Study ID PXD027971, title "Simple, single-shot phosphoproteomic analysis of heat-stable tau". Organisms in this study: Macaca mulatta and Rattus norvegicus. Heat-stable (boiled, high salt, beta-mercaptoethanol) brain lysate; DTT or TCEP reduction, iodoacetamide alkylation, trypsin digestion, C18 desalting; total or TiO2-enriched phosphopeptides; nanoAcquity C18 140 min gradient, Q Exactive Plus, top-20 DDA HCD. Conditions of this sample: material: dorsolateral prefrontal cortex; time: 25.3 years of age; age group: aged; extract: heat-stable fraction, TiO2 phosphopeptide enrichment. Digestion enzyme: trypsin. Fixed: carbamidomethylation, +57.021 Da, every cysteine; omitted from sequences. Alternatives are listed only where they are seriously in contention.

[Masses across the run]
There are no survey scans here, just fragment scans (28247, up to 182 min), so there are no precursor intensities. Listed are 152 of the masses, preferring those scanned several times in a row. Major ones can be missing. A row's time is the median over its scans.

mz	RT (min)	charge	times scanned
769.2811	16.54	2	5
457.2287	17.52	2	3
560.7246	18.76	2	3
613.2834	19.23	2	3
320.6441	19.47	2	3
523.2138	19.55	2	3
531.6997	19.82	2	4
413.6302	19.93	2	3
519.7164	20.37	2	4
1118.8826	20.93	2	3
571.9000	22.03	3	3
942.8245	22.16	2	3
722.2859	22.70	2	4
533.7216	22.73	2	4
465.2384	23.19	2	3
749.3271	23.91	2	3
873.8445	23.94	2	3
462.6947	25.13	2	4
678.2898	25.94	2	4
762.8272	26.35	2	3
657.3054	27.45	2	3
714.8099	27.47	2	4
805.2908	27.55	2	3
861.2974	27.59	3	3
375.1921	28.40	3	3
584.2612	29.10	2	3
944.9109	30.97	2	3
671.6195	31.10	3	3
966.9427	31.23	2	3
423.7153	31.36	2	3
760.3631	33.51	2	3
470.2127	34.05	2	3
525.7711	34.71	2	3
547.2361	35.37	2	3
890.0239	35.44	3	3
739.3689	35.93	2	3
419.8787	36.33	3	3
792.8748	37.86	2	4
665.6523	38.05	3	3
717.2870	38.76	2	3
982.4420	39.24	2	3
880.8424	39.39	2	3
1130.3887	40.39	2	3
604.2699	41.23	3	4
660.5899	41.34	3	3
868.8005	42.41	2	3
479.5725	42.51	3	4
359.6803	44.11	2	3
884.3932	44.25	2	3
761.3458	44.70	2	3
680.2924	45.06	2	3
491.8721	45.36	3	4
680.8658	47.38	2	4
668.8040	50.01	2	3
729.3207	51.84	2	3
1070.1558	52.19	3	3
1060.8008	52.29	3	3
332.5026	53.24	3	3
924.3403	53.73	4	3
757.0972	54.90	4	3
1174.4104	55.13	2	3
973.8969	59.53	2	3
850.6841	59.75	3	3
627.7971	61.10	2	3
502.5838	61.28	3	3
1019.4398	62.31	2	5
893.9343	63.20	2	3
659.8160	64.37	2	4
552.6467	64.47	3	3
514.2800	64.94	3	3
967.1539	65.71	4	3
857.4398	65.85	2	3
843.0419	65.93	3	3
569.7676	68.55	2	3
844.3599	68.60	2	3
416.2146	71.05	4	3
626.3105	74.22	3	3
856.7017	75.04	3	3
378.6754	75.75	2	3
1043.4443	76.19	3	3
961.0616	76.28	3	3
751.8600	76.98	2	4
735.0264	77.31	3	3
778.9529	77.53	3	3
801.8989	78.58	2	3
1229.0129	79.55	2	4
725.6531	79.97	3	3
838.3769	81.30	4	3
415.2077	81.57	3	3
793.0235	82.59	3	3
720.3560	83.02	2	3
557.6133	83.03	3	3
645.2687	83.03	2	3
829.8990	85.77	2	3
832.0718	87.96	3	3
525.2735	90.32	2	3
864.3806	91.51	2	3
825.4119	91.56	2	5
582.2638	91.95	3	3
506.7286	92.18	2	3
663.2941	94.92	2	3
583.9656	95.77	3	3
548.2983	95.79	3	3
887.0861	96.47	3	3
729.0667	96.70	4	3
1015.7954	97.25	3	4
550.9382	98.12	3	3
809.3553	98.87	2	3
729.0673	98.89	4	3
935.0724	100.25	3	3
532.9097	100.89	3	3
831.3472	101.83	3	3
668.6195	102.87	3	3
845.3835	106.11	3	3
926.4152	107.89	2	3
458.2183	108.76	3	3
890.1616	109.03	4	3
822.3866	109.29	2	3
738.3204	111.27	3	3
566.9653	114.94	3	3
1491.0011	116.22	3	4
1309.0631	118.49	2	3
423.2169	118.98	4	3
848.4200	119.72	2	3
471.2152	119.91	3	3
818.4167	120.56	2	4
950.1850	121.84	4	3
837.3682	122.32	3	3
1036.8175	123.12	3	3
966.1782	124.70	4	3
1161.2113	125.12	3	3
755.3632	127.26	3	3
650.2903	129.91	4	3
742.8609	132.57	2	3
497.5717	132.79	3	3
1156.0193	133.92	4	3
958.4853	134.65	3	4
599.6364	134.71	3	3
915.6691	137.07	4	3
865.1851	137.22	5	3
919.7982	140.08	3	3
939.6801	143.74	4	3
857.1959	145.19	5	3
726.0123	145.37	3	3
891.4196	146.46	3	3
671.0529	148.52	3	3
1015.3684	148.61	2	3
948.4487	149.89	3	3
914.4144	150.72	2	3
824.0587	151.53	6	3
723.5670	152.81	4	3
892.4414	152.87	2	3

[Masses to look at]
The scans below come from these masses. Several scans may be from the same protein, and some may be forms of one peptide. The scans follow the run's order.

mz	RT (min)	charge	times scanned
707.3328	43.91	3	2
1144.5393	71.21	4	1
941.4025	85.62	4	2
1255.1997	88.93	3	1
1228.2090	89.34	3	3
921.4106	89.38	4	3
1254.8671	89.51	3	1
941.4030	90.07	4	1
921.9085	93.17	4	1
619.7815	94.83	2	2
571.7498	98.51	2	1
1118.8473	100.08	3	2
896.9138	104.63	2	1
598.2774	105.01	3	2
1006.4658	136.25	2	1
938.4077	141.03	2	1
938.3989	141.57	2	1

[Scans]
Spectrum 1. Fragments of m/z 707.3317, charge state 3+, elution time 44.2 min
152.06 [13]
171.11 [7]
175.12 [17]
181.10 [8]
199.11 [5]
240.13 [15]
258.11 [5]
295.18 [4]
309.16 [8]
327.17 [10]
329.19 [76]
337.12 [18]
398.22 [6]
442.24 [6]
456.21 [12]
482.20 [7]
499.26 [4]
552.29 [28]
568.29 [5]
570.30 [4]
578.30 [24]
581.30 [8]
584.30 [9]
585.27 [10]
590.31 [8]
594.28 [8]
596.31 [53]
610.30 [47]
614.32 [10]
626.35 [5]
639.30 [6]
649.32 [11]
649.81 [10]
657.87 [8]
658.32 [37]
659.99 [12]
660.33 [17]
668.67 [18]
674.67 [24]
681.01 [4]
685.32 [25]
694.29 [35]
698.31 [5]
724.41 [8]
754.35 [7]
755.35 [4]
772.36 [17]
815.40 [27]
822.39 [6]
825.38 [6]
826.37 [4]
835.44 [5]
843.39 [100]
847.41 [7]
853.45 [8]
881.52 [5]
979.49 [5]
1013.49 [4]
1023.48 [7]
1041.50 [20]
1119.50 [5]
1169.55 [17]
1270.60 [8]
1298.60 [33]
Ion assignments:
175.12: y1 +R
329.19: y3 +PG
694.29: y6 +PTS[+79.9663]
822.39: y7 +K
639.30: y11^2
442.24: b4
570.30: b5 +Q
685.32: b6 +D
772.36: b7 +S
843.39: b8 +A
1041.50: b10 +PT
1169.55: b11 +Q
1298.60: b12 +E
398.22: y4-H3PO4
499.26: y5-H3PO4
596.31: y6-H3PO4
724.41: y7-H3PO4
853.45: y8-H3PO4
590.31: y11-H3PO4^2
552.29: b5-H2O
754.35: b7-H2O
825.38: b8-H2O
826.37: b8-NH3
1023.48: b10-H2O
847.41: b16-H3PO4^2
815.40: a8
1270.60: a12
674.67: p-H3PO4^3
171.11: internal PT-CO
181.10: internal PT-H2O
199.11: internal PT
258.11: internal EQ
309.16: internal PTQ-H2O
327.17: internal PTQ
456.21: internal PTQE
584.30: internal PTQEK
Peptide matches:
1. RVGEQDSAPTQEKPTS[+79.9663]PGR (almost certain, 98%)

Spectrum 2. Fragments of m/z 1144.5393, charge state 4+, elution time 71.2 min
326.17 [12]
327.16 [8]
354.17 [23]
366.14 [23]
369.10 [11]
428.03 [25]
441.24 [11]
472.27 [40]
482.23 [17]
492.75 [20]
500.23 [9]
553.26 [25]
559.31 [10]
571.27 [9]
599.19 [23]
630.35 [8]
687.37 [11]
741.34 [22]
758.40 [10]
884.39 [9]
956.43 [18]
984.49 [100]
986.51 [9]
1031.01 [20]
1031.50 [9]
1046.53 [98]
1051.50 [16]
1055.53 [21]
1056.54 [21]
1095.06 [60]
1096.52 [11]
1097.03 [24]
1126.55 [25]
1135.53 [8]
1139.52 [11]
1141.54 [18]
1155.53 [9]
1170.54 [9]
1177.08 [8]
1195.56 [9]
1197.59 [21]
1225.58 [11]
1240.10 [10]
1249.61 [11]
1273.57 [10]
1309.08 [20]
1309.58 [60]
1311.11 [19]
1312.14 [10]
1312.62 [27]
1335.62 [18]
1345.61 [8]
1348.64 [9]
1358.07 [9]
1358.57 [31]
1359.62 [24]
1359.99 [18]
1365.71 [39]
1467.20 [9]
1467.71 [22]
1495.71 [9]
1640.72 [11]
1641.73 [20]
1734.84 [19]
Ion assignments: nothing assigned
Peptide matches: unassigned

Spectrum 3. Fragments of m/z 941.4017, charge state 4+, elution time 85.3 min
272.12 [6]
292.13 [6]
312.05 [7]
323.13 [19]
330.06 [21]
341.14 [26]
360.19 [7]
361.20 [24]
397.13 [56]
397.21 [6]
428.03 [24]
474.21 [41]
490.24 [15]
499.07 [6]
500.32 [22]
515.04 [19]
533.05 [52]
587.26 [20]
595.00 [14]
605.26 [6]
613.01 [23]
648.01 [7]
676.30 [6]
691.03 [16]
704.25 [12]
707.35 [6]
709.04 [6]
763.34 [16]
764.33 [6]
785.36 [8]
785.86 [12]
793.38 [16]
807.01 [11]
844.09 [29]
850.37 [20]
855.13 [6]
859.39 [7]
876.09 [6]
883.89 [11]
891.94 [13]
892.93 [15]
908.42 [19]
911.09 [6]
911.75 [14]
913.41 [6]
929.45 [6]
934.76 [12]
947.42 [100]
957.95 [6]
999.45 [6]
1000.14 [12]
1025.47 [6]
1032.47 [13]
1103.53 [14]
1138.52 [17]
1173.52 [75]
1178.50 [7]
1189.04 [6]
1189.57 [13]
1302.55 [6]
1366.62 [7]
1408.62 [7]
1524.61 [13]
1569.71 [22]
Ion assignments:
361.20: y2 +WR
490.24: y3 +E
605.26: y4 +D
676.30: y5 +A
763.34: y6 +S
850.37: y7 +S
947.42: y8 +P
474.21: y8^2
1173.52: y10 +PE
587.26: y10^2
1302.55: y11 +E
1569.71: y14 +PGL
785.36: y14^2
892.93: y16^2 +SK
1138.52: y20^2
1189.04: y21^2 +T
911.09: y24^3 +PQE
272.12: internal PSS
397.21: internal PGLE
707.35: internal PQHESK
785.86: y14^2 13C
Peptide matches:
1. ETPSSS[+79.9663]PVS[+79.9663]PQETPQHESKPGLEPEPSSADEWR (less likely, 25%)
2. ET[+79.9663]PSSSPVS[+79.9663]PQETPQHESKPGLEPEPSSADEWR (less likely, 10%)
3. ET[+79.9663]PSSS[+79.9663]PVSPQETPQHESKPGLEPEPSSADEWR (less likely, 10%)
4. ETPS[+79.9663]SSPVS[+79.9663]PQETPQHESKPGLEPEPSSADEWR (less likely, 5%)

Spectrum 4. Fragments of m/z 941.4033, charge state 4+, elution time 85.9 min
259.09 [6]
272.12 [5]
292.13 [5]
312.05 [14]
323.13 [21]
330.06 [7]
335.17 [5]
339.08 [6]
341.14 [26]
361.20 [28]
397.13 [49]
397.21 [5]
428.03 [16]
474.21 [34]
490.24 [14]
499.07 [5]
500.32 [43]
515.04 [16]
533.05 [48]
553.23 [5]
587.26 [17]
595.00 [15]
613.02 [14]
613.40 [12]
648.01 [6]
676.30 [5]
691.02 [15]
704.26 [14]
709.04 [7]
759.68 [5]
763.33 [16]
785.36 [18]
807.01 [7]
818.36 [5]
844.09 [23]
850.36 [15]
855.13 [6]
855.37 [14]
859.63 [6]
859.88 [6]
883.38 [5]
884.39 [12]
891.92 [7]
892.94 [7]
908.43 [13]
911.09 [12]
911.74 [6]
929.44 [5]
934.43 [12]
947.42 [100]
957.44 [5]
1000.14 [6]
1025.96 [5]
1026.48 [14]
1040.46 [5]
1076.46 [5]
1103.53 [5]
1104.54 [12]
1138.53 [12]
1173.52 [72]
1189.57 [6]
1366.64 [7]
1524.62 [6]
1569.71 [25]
Ion assignments:
361.20: y2 +WR
490.24: y3 +E
676.30: y5 +AD
763.33: y6 +S
850.36: y7 +S
947.42: y8 +P
474.21: y8^2
1076.46: y9 +E
1173.52: y10 +P
587.26: y10^2
1569.71: y14
785.36: y14^2
957.44: y17^2 +ESK
1025.96: y18^2 +H
1138.53: y20^2 +PQ
911.09: y24^3
272.12: internal PSS
397.21: internal PGLE
Peptide matches:
1. ETPSSS[+79.9663]PVS[+79.9663]PQETPQHESKPGLEPEPSSADEWR (less likely, 20%)
2. ET[+79.9663]PSSSPVS[+79.9663]PQETPQHESKPGLEPEPSSADEWR (less likely, 10%)
3. ETPSSS[+79.9663]PVSPQET[+79.9663]PQHESKPGLEPEPSSADEWR (less likely, 10%)
4. ET[+79.9663]PSSS[+79.9663]PVSPQETPQHESKPGLEPEPSSADEWR (less likely, 10%)

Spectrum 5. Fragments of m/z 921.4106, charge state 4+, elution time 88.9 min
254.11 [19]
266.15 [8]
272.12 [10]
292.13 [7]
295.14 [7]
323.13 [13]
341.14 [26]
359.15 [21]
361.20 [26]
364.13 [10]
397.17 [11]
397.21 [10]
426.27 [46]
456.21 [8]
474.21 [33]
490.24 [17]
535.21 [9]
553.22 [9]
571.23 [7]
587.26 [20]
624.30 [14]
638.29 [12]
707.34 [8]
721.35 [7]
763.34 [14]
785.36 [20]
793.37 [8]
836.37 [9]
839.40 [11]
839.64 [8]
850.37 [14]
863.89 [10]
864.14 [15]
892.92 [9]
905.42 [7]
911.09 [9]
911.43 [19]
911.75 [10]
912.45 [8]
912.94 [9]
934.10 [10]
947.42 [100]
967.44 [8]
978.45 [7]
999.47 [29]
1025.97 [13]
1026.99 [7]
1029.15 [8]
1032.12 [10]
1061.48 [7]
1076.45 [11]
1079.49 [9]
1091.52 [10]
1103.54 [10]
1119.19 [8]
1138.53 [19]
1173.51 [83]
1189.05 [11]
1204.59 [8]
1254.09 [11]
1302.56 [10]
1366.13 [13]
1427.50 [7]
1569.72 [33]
Ion assignments:
361.20: y2 +WR
490.24: y3 +E
763.34: y6 +SAD
850.37: y7 +S
947.42: y8 +P
474.21: y8^2
1173.51: y10 +PE
587.26: y10^2
1302.56: y11 +E
1569.72: y14 +PGL
785.36: y14^2
892.92: y16^2 +SK
1025.97: y18^2 +HE
1138.53: y20^2 +PQ
1189.05: y21^2 +T
1366.13: y24^2 +PQE
911.09: y24^3
863.89: y31^4
397.17: b4-H2O
571.23: b6-H3PO4
1079.49: b11-H3PO4
836.37: b16-H3PO4^2
254.11: internal PSS-H2O
272.12: internal PSS
341.14: internal QET-H2O
359.15: internal QET
364.13: internal S[+79.9663]PV
397.21: internal PGLE
456.21: internal PQET
707.34: internal PQHESK
864.14: y31^4 13C
911.43: y24^3 13C
Peptide matches:
1. ETPSSS[+79.9663]PVSPQETPQHESKPGLEPEPSSADEWR (about even, 45%)
2. ET[+79.9663]PSSSPVSPQETPQHESKPGLEPEPSSADEWR (less likely, 25%)
3. ETPS[+79.9663]SSPVSPQETPQHESKPGLEPEPSSADEWR (less likely, 15%)
4. ETPSS[+79.9663]SPVSPQETPQHESKPGLEPEPSSADEWR (less likely, 10%)

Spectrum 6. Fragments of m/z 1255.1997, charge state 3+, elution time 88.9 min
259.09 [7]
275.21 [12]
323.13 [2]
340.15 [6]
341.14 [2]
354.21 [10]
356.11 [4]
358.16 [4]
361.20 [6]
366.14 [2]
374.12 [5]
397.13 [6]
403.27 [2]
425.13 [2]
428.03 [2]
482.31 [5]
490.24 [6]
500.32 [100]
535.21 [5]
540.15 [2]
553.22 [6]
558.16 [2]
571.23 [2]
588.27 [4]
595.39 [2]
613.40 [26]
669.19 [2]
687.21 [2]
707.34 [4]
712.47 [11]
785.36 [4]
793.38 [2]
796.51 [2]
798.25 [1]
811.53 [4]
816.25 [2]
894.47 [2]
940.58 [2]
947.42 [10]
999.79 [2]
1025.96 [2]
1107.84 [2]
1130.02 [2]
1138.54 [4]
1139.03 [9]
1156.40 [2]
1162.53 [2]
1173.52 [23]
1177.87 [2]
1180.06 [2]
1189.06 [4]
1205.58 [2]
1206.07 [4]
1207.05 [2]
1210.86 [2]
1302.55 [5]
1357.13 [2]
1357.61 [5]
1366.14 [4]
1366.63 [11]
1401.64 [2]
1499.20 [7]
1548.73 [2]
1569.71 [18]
Ion assignments:
361.20: y2 +WR
490.24: y3 +E
947.42: y8
1173.52: y10 +PE
1302.55: y11 +E
1569.71: y14 +PGL
785.36: y14^2
1025.96: y18^2
1138.54: y20^2 +PQ
1189.06: y21^2 +T
1366.14: y24^2 +PQE
1130.02: y20-NH3^2
1180.06: y21-H2O^2
1357.13: y24-H2O^2
1357.61: y24-NH3^2
571.23: b6-H3PO4
707.34: internal PQHESK
1366.63: y24^2 13C
Peptide matches:
1. ETPSSS[+79.9663]PVS[+79.9663]PQETPQHESKPGLEPEPSSADEWR at M+1 (less likely, 25%)
2. ET[+79.9663]PSSSPVS[+79.9663]PQETPQHESKPGLEPEPSSADEWR at M+1 (less likely, 20%)
3. ETPS[+79.9663]SSPVS[+79.9663]PQETPQHESKPGLEPEPSSADEWR at M+1 (less likely, 10%)
4. ETPSSS[+79.9663]PVSPQET[+79.9663]PQHESKPGLEPEPSSADEWR at M+1 (less likely, 5%)

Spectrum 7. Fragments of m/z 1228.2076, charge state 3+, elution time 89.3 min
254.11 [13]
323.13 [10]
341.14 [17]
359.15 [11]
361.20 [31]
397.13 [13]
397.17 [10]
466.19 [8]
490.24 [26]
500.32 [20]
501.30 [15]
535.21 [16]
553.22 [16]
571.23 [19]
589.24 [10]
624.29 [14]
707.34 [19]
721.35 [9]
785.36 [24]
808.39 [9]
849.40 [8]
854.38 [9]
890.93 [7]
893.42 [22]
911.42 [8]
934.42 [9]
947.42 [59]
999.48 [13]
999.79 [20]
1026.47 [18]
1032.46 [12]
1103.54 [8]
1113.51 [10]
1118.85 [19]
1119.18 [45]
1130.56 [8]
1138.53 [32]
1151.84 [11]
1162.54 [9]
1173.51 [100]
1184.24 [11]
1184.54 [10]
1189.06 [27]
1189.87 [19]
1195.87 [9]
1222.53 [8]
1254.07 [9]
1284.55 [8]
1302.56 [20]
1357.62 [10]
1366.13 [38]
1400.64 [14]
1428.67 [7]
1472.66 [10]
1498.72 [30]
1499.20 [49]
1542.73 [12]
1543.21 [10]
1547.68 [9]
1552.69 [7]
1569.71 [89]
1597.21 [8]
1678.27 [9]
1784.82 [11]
Ion assignments:
361.20: y2 +WR
490.24: y3 +E
947.42: y8
1173.51: y10 +PE
1302.56: y11 +E
1472.66: y13 +GL
1569.71: y14 +P
849.40: y15^2 +K
1784.82: y16 +S
1138.53: y20^2
1189.06: y21^2 +T
1366.13: y24^2 +PQE
1547.68: y27^2 +PVS[+79.9663]
589.24: b6
785.36: b8 +PV
1597.21: b30^2
1284.55: y11-H2O
1552.69: y14-NH3
1357.62: y24-NH3^2
1400.64: y25-H3PO4^2
397.17: b4-H2O
571.23: b6-H2O
854.38: b9-H3PO4
1222.53: p-NH3^3
341.14: internal QET-H2O
359.15: internal QET
707.34: internal PQHESK
Peptide matches:
1. ETPSSSPVS[+79.9663]PQETPQHESKPGLEPEPSSADEWR (highly likely, 90%)

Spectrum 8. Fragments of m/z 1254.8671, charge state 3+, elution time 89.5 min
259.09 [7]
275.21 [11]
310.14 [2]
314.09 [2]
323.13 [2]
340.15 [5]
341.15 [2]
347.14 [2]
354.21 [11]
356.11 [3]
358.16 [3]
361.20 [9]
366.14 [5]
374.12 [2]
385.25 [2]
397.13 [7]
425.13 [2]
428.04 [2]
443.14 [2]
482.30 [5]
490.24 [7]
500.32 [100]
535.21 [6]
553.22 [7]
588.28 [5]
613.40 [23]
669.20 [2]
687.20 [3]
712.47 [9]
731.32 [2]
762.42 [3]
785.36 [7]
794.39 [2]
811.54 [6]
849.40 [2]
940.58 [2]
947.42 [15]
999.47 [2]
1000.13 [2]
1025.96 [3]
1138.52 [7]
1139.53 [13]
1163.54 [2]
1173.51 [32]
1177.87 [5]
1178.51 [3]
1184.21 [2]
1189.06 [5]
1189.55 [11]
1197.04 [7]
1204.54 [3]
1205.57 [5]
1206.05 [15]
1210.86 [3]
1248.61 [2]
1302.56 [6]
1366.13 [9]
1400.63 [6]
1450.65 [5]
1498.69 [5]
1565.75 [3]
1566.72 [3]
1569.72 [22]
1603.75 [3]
Ion assignments:
361.20: y2 +WR
490.24: y3 +E
947.42: y8
1173.51: y10 +PE
1302.56: y11 +E
1569.72: y14 +PGL
785.36: y14^2
1138.52: y20^2
1189.06: y21^2 +T
1366.13: y24^2 +PQE
1400.63: y25-H3PO4^2
1498.69: y27-H3PO4^2
310.14: b3-H2O
1189.55: y21^2 13C
Peptide matches:
1. ETPSSS[+79.9663]PVS[+79.9663]PQETPQHESKPGLEPEPSSADEWR (less likely, 35%)
2. ET[+79.9663]PSSSPVS[+79.9663]PQETPQHESKPGLEPEPSSADEWR (less likely, 30%)
3. ETPS[+79.9663]SSPVS[+79.9663]PQETPQHESKPGLEPEPSSADEWR (less likely, 10%)
4. ETPSS[+79.9663]SPVS[+79.9663]PQETPQHESKPGLEPEPSSADEWR (less likely, 10%)

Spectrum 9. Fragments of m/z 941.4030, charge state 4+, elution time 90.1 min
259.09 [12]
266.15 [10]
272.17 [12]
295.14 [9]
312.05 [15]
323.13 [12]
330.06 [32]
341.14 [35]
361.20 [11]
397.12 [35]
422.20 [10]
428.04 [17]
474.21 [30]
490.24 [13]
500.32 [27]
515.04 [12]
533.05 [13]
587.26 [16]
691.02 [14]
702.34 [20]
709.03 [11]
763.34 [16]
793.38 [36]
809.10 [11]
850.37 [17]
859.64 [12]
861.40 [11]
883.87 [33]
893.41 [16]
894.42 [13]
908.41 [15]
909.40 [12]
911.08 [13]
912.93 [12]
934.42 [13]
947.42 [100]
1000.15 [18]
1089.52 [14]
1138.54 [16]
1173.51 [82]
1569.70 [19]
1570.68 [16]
Ion assignments:
361.20: y2 +WR
490.24: y3 +E
763.34: y6 +SAD
850.37: y7 +S
947.42: y8 +P
474.21: y8^2
1173.51: y10 +PE
587.26: y10^2
1569.70: y14
911.08: y24^3
883.87: y31^4
Peptide matches:
1. ETPSSS[+79.9663]PVS[+79.9663]PQETPQHESKPGLEPEPSSADEWR (less likely, 20%)
2. ET[+79.9663]PSSSPVS[+79.9663]PQETPQHESKPGLEPEPSSADEWR (less likely, 10%)
3. ET[+79.9663]PSSS[+79.9663]PVSPQETPQHESKPGLEPEPSSADEWR (less likely, 10%)
4. ETPSSS[+79.9663]PVSPQET[+79.9663]PQHESKPGLEPEPSSADEWR (less likely, 10%)

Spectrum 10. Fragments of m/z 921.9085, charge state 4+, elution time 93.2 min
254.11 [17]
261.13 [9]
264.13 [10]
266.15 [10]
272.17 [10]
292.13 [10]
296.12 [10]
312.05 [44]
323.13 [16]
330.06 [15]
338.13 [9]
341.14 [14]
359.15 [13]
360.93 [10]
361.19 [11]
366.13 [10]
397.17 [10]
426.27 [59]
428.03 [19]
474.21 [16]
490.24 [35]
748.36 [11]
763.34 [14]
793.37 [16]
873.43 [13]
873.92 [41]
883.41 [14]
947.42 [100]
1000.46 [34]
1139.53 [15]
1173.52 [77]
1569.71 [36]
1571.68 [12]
Ion assignments:
361.19: y2 +WR
490.24: y3 +E
763.34: y6 +SAD
947.42: y8 +PS
474.21: y8^2
1173.52: y10 +PE
1569.71: y14
397.17: b4-H2O
341.14: internal QET-H2O
359.15: internal QET
Peptide matches:
1. ETPSSSPVS[+79.9663]PQETPQHESKPGLEPEPSSADEWR at M+2 (less likely, 15%)
2. ETPSSS[+79.9663]PVSPQETPQHESKPGLEPEPSSADEWR at M+2 (less likely, 15%)
3. ETPSSSPVSPQET[+79.9663]PQHESKPGLEPEPSSADEWR at M+2 (less likely, 10%)
4. ET[+79.9663]PSSSPVSPQETPQHESKPGLEPEPSSADEWR at M+2 (less likely, 5%)

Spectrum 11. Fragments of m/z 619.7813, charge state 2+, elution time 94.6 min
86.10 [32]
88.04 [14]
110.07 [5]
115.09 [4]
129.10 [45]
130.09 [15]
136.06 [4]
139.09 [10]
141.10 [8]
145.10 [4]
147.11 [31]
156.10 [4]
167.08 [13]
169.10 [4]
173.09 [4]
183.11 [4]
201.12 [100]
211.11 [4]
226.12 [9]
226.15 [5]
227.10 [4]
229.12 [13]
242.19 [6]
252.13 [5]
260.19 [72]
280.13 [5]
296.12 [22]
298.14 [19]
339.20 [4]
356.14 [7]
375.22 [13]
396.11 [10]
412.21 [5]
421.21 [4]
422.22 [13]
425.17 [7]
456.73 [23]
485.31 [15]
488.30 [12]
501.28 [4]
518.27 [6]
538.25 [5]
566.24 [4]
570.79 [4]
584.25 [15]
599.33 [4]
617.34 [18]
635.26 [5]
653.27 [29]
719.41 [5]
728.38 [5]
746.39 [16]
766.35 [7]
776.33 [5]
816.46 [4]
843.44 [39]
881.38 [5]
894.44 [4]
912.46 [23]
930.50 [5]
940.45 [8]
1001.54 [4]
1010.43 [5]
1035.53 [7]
Ion assignments:
147.11: y1 +K
260.19: y2 +L
375.22: y3 +D
488.30: y4 +I
617.34: y5 +E
746.39: y6 +E
843.44: y7 +P
422.22: y7^2
1010.43: y8 +S[+79.9663]
229.12: b2 +DI
396.11: b3 +S[+79.9663]
129.10: y1-H2O
130.09: y1-NH3
242.19: y2-H2O
599.33: y5-H2O
728.38: y6-H2O
912.46: y8-H3PO4
456.73: y8-H3PO4^2
211.11: b2-H2O
298.14: b3-H3PO4
653.27: b6-H3PO4
766.35: b7-H3PO4
881.38: b8-H3PO4
88.04: a1
201.12: a2
570.79: p-H3PO4^2
227.10: internal PE
356.14: internal PEE
584.25: internal PEEID
86.10: imm. L/I
Peptide matches:
1. DIS[+79.9663]PEEIDLK (almost certain, 99%)

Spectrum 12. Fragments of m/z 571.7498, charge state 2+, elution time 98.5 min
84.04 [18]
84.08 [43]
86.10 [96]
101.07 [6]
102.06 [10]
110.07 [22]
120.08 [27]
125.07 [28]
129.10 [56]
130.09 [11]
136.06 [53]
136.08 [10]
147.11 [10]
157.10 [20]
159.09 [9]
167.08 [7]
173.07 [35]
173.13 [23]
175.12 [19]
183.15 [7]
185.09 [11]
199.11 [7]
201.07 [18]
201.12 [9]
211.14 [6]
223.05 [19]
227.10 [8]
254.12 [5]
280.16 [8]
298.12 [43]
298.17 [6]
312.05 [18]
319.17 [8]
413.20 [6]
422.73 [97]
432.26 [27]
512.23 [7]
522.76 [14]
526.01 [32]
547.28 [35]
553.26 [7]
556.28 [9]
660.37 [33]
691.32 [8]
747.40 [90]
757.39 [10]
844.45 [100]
Ion assignments:
175.12: y1 +R
319.17: y3 +SG
432.26: y4 +L
547.28: y5 +D
660.37: y6 +L
747.40: y7 +S
844.45: y8 +P
422.73: y8^2
201.07: b2-H3PO4
298.12: b3-H3PO4
522.76: p-H3PO4^2
157.10: internal PS-CO
167.08: internal PS-H2O
173.13: internal SL-CO
185.09: internal PS
201.12: internal SL
280.16: internal PSL-H2O
298.17: internal PSL
413.20: internal PSLD
86.10: imm. L/I
Peptide matches:
1. S[+79.9663]MPSLDLSGR (almost certain, 99%)

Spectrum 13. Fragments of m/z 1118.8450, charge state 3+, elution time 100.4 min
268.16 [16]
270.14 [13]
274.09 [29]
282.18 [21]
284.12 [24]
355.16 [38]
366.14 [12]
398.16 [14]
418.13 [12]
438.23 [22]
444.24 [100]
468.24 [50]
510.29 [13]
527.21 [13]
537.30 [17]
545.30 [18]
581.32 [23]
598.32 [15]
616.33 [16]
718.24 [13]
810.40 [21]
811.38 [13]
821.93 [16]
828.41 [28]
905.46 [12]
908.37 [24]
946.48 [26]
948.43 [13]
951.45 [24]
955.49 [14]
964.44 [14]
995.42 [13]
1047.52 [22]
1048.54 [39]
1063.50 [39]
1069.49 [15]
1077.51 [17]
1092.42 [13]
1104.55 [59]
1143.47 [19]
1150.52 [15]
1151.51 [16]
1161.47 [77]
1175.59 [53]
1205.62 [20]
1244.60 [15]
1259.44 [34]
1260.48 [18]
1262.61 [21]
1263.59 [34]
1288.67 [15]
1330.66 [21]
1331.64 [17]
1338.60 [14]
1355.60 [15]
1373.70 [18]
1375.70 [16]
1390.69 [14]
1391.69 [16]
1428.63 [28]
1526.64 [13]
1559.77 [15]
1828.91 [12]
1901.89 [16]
Ion assignments: nothing assigned
Peptide matches: none found

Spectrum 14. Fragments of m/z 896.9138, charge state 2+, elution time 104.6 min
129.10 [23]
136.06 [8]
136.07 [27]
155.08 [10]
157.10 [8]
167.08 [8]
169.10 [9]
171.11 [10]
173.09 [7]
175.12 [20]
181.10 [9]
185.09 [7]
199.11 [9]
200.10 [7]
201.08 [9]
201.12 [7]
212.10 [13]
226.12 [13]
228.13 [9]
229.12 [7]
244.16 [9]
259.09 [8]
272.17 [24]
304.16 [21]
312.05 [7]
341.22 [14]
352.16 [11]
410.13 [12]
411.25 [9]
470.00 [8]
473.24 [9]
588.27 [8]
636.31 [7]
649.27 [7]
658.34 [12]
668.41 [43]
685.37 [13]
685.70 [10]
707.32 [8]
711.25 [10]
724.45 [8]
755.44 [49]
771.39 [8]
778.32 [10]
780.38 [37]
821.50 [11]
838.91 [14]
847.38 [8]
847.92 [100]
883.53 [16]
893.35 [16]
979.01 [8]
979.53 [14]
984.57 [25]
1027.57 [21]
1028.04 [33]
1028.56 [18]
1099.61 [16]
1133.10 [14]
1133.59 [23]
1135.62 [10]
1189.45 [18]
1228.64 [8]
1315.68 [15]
Ion assignments:
175.12: y1 +R
272.17: y2 +P
668.41: y6
755.44: y7 +S
883.53: y8 +K
984.57: y9 +T
1099.61: y10 +D
1228.64: y11 +E
1315.68: y12 +S
658.34: y12^2
711.25: b6-H3PO4
847.92: p-H3PO4^2
136.07: imm. Y
Peptide matches:
1. YS[+79.9663]FSEDTKSPLSVPR (almost certain, 98%)

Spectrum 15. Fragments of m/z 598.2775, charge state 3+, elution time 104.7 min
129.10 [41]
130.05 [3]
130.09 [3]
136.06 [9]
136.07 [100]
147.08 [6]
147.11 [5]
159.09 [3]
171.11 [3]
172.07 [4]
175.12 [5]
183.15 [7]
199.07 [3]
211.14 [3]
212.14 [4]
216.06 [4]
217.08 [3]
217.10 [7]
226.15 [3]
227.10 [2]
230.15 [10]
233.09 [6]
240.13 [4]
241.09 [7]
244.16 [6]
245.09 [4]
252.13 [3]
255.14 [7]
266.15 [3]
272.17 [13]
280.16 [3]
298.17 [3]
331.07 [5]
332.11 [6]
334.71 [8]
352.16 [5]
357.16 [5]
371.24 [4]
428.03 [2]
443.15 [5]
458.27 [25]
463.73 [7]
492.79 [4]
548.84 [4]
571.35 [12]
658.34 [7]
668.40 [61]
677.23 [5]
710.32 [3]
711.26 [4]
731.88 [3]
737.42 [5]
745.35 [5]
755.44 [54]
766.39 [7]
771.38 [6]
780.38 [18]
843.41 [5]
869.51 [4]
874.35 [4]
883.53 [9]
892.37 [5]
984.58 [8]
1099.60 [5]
Same neutral mass as scan 14, at another charge and at about the same time. The peaks in common include that scan's y1, y2, y6, y7, y8, y9, y10 and y12^2.
Ion assignments:
175.12: y1 +R
272.17: y2 +P
371.24: y3 +V
458.27: y4 +S
571.35: y5 +L
668.40: y6 +P
334.71: y6^2
755.44: y7 +S
883.53: y8 +K
984.58: y9 +T
492.79: y9^2
1099.60: y10 +D
658.34: y12^2 +SE
731.88: y13^2 +F
331.07: b2 +YS[+79.9663]
255.14: y2-NH3
737.42: y7-H2O
766.39: y14-H3PO4^2
233.09: b2-H3PO4
711.26: b6-H3PO4
183.15: internal PL-CO
199.07: internal SE-H2O
211.14: internal PL
212.14: internal TK-H2O
217.08: internal SE
230.15: internal TK
280.16: internal SPL-H2O
298.17: internal SPL
136.07: imm. Y
Peptide matches:
1. YS[+79.9663]FSEDTKSPLSVPR (almost certain, 99%)

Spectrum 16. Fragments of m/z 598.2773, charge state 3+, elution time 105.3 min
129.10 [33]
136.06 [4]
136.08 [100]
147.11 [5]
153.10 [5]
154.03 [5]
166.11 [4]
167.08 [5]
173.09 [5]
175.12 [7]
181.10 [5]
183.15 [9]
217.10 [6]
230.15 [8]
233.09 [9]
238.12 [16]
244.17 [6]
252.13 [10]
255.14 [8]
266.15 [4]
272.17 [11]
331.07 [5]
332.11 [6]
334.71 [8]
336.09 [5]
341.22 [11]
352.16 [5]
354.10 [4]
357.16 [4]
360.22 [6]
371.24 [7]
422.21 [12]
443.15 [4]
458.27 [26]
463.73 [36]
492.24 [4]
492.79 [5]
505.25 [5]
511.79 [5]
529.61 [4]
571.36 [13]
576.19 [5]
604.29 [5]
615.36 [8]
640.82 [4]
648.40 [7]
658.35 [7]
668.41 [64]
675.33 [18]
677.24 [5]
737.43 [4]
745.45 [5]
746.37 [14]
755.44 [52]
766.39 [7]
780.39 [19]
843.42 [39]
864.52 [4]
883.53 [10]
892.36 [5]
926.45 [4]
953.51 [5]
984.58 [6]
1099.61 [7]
Same precursor as scan 15. Shared peaks include that scan's y6, y6^2, y7, y8, y9, y9^2, y10 and y12^2.
Ion assignments:
175.12: y1 +R
272.17: y2 +P
371.24: y3 +V
458.27: y4 +S
571.36: y5 +L
668.41: y6 +P
334.71: y6^2
755.44: y7 +S
883.53: y8 +K
984.58: y9 +T
492.79: y9^2
1099.61: y10 +D
658.35: y12^2 +SE
331.07: b2 +YS[+79.9663]
255.14: y2-NH3
737.43: y7-H2O
766.39: y14-H3PO4^2
233.09: b2-H3PO4
230.15: internal TK
136.08: imm. Y
Peptide matches:
1. YS[+79.9663]FSEDTKSPLSVPR (almost certain, 98%)

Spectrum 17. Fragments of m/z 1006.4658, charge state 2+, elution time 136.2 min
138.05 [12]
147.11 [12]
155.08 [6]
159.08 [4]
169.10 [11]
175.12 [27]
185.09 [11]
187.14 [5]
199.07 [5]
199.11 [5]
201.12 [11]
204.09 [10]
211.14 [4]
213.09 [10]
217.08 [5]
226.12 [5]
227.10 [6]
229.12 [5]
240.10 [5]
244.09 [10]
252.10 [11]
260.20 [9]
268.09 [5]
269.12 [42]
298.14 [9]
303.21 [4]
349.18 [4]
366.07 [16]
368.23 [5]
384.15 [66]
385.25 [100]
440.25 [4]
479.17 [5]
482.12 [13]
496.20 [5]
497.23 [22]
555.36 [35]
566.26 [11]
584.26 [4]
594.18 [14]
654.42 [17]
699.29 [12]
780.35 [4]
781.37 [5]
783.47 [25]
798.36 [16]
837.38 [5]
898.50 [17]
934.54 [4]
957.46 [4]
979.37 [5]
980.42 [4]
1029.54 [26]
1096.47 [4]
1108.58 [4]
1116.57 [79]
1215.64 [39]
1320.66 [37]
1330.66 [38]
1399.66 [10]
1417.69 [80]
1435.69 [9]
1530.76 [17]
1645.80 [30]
Ion assignments:
175.12: y1 +R
385.25: y3 +PL
555.36: y5 +GI
654.42: y6 +V
783.47: y7 +E
898.50: y8 +D
1029.54: y9 +M
1116.57: y10 +S
1215.64: y11 +V
1330.66: y12 +D
1417.69: y13 +S
1530.76: y14 +L
1645.80: y15 +D
482.12: b4
368.23: y3-NH3
269.12: b3-H3PO4
384.15: b4-H3PO4
497.23: b5-H3PO4
584.26: b6-H3PO4
699.29: b7-H3PO4
798.36: b8-H3PO4
957.46: p-H3PO4^2
201.12: internal LS
211.14: internal IP
229.12: internal DL
244.09: internal QD
Peptide matches:
1. S[+79.9663]AQDLSDVSMDEVGIPLR (almost certain, 99%)

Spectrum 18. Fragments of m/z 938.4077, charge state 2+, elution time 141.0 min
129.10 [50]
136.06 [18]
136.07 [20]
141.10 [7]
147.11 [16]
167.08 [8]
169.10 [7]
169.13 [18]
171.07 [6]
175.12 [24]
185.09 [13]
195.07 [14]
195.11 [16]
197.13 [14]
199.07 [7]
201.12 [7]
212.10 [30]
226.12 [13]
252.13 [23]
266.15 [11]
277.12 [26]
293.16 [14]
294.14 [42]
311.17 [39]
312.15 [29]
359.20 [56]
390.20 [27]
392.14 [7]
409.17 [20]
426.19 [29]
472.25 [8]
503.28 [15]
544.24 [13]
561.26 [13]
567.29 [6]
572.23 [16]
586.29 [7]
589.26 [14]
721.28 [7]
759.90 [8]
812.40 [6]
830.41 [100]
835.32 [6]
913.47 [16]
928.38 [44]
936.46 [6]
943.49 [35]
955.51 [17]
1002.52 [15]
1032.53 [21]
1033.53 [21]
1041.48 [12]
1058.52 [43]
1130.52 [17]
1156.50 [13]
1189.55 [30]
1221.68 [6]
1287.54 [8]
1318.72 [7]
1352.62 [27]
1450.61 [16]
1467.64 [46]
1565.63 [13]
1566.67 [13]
Ion assignments:
175.12: y1 +R
359.20: y3 +PS
928.38: y8
1041.48: y9 +L
1156.50: y10 +D
1287.54: y11 +M
1450.61: y12 +Y
1565.63: y13 +D
212.10: b2 +NP
311.17: b3 +V
426.19: b4 +D
589.26: b5 +Y
835.32: b7 +MD
586.29: y6-H3PO4
830.41: y8-H3PO4
943.49: y9-H3PO4
472.25: y9-H3PO4^2
1058.52: y10-H3PO4
1189.55: y11-H3PO4
1352.62: y12-H3PO4
1467.64: y13-H3PO4
195.07: b2-NH3
293.16: b3-H2O
294.14: b3-NH3
409.17: b4-NH3
572.23: b5-NH3
561.26: a5
167.08: internal PS-H2O
169.13: internal PV-CO
185.09: internal PS
197.13: internal PV
312.15: internal PVD
721.28: internal PVDYMD
136.07: imm. Y
Peptide matches:
1. NPVDYMDLPFSAS[+79.9663]PSR (highly likely, 90%)
2. NPVDYMDLPFS[+79.9663]ASPSR (less likely, 10%)

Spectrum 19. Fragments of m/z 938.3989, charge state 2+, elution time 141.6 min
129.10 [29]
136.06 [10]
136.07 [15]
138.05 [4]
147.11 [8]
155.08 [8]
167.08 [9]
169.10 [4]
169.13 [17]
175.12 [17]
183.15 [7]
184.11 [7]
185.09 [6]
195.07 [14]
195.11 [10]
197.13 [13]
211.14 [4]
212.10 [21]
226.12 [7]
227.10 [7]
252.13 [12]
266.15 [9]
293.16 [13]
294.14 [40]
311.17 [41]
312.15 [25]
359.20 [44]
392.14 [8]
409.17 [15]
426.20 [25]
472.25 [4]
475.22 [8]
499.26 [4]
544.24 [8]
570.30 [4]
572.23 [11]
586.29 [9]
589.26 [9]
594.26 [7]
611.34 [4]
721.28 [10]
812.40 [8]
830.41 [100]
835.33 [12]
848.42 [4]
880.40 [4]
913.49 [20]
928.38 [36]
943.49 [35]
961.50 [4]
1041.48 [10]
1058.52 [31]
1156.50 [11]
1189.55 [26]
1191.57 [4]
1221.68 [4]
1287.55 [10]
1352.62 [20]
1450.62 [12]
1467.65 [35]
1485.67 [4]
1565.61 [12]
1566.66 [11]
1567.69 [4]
The same precursor as scan 18. Shared peaks include that scan's b7, y1, y3, y8, y9, y10, y11 and y13.
Ion assignments:
175.12: y1 +R
359.20: y3 +PS
928.38: y8
1041.48: y9 +L
1156.50: y10 +D
1287.55: y11 +M
1565.61: y13 +DY
212.10: b2 +NP
311.17: b3 +V
426.20: b4 +D
589.26: b5 +Y
835.33: b7 +MD
499.26: y5-H3PO4
586.29: y6-H3PO4
830.41: y8-H3PO4
943.49: y9-H3PO4
472.25: y9-H3PO4^2
1058.52: y10-H3PO4
1189.55: y11-H3PO4
1352.62: y12-H3PO4
1467.65: y13-H3PO4
195.07: b2-NH3
293.16: b3-H2O
294.14: b3-NH3
409.17: b4-NH3
572.23: b5-NH3
184.11: a2
167.08: internal PS-H2O
169.13: internal PV-CO
183.15: internal LP-CO
185.09: internal PS
197.13: internal PV
211.14: internal LP
312.15: internal PVD
475.22: internal PVDY
721.28: internal PVDYMD
136.07: imm. Y
Peptide matches:
1. NPVDYMDLPFSAS[+79.9663]PSR (highly likely, 90%)
2. NPVDYMDLPFS[+79.9663]ASPSR (less likely, 5%)

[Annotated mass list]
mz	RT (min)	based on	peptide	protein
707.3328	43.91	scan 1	RVGEQDSAPTQEKPTS[+79.9663]PGR	SORBS1
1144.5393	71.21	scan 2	not assigned	-
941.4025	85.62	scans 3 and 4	ETPSSS[+79.9663]PVS[+79.9663]PQETPQHESKPGLEPEPSSADEWR (only a guess)	SORBS1, if the peptide is right
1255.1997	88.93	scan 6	ETPSSS[+79.9663]PVS[+79.9663]PQETPQHESKPGLEPEPSSADEWR at M+1 (only a guess)	SORBS1, if the peptide is right
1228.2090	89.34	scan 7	ETPSSSPVS[+79.9663]PQETPQHESKPGLEPEPSSADEWR	SORBS1
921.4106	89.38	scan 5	ETPSSS[+79.9663]PVSPQETPQHESKPGLEPEPSSADEWR (site uncertain)	SORBS1
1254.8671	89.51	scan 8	ETPSSS[+79.9663]PVS[+79.9663]PQETPQHESKPGLEPEPSSADEWR (site uncertain)	SORBS1
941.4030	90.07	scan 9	ETPSSS[+79.9663]PVS[+79.9663]PQETPQHESKPGLEPEPSSADEWR (only a guess)	SORBS1, if the peptide is right
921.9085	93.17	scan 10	ETPSSSPVS[+79.9663]PQETPQHESKPGLEPEPSSADEWR at M+2 (only a guess)	SORBS1, if the peptide is right
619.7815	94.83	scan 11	DIS[+79.9663]PEEIDLK	SORBS1
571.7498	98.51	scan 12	S[+79.9663]MPSLDLSGR	SORBS1
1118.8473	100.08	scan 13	not assigned	-
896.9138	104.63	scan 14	YS[+79.9663]FSEDTKSPLSVPR	SORBS1
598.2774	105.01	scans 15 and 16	YS[+79.9663]FSEDTKSPLSVPR	SORBS1
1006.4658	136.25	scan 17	S[+79.9663]AQDLSDVSMDEVGIPLR	SORBS1
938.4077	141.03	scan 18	NPVDYMDLPFSAS[+79.9663]PSR (site uncertain)	SORBS1
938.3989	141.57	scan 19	NPVDYMDLPFSAS[+79.9663]PSR (site uncertain)	SORBS1

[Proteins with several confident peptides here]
- Scans 1, 5, 7, 8, 11, 12, 14, 15, 16, 17, 18 and 19: 7 peptides of Sorbin and SH3 domain containing 1 (SORBS1, A0A5F8AKS6). These scans cover residues 81-113, 212-230, 246-263, 341-355, 431-440, 807-816 and 1303-1318 of its 1404 residues. Scans 3, 4, 6, 9 and 10 may belong here too.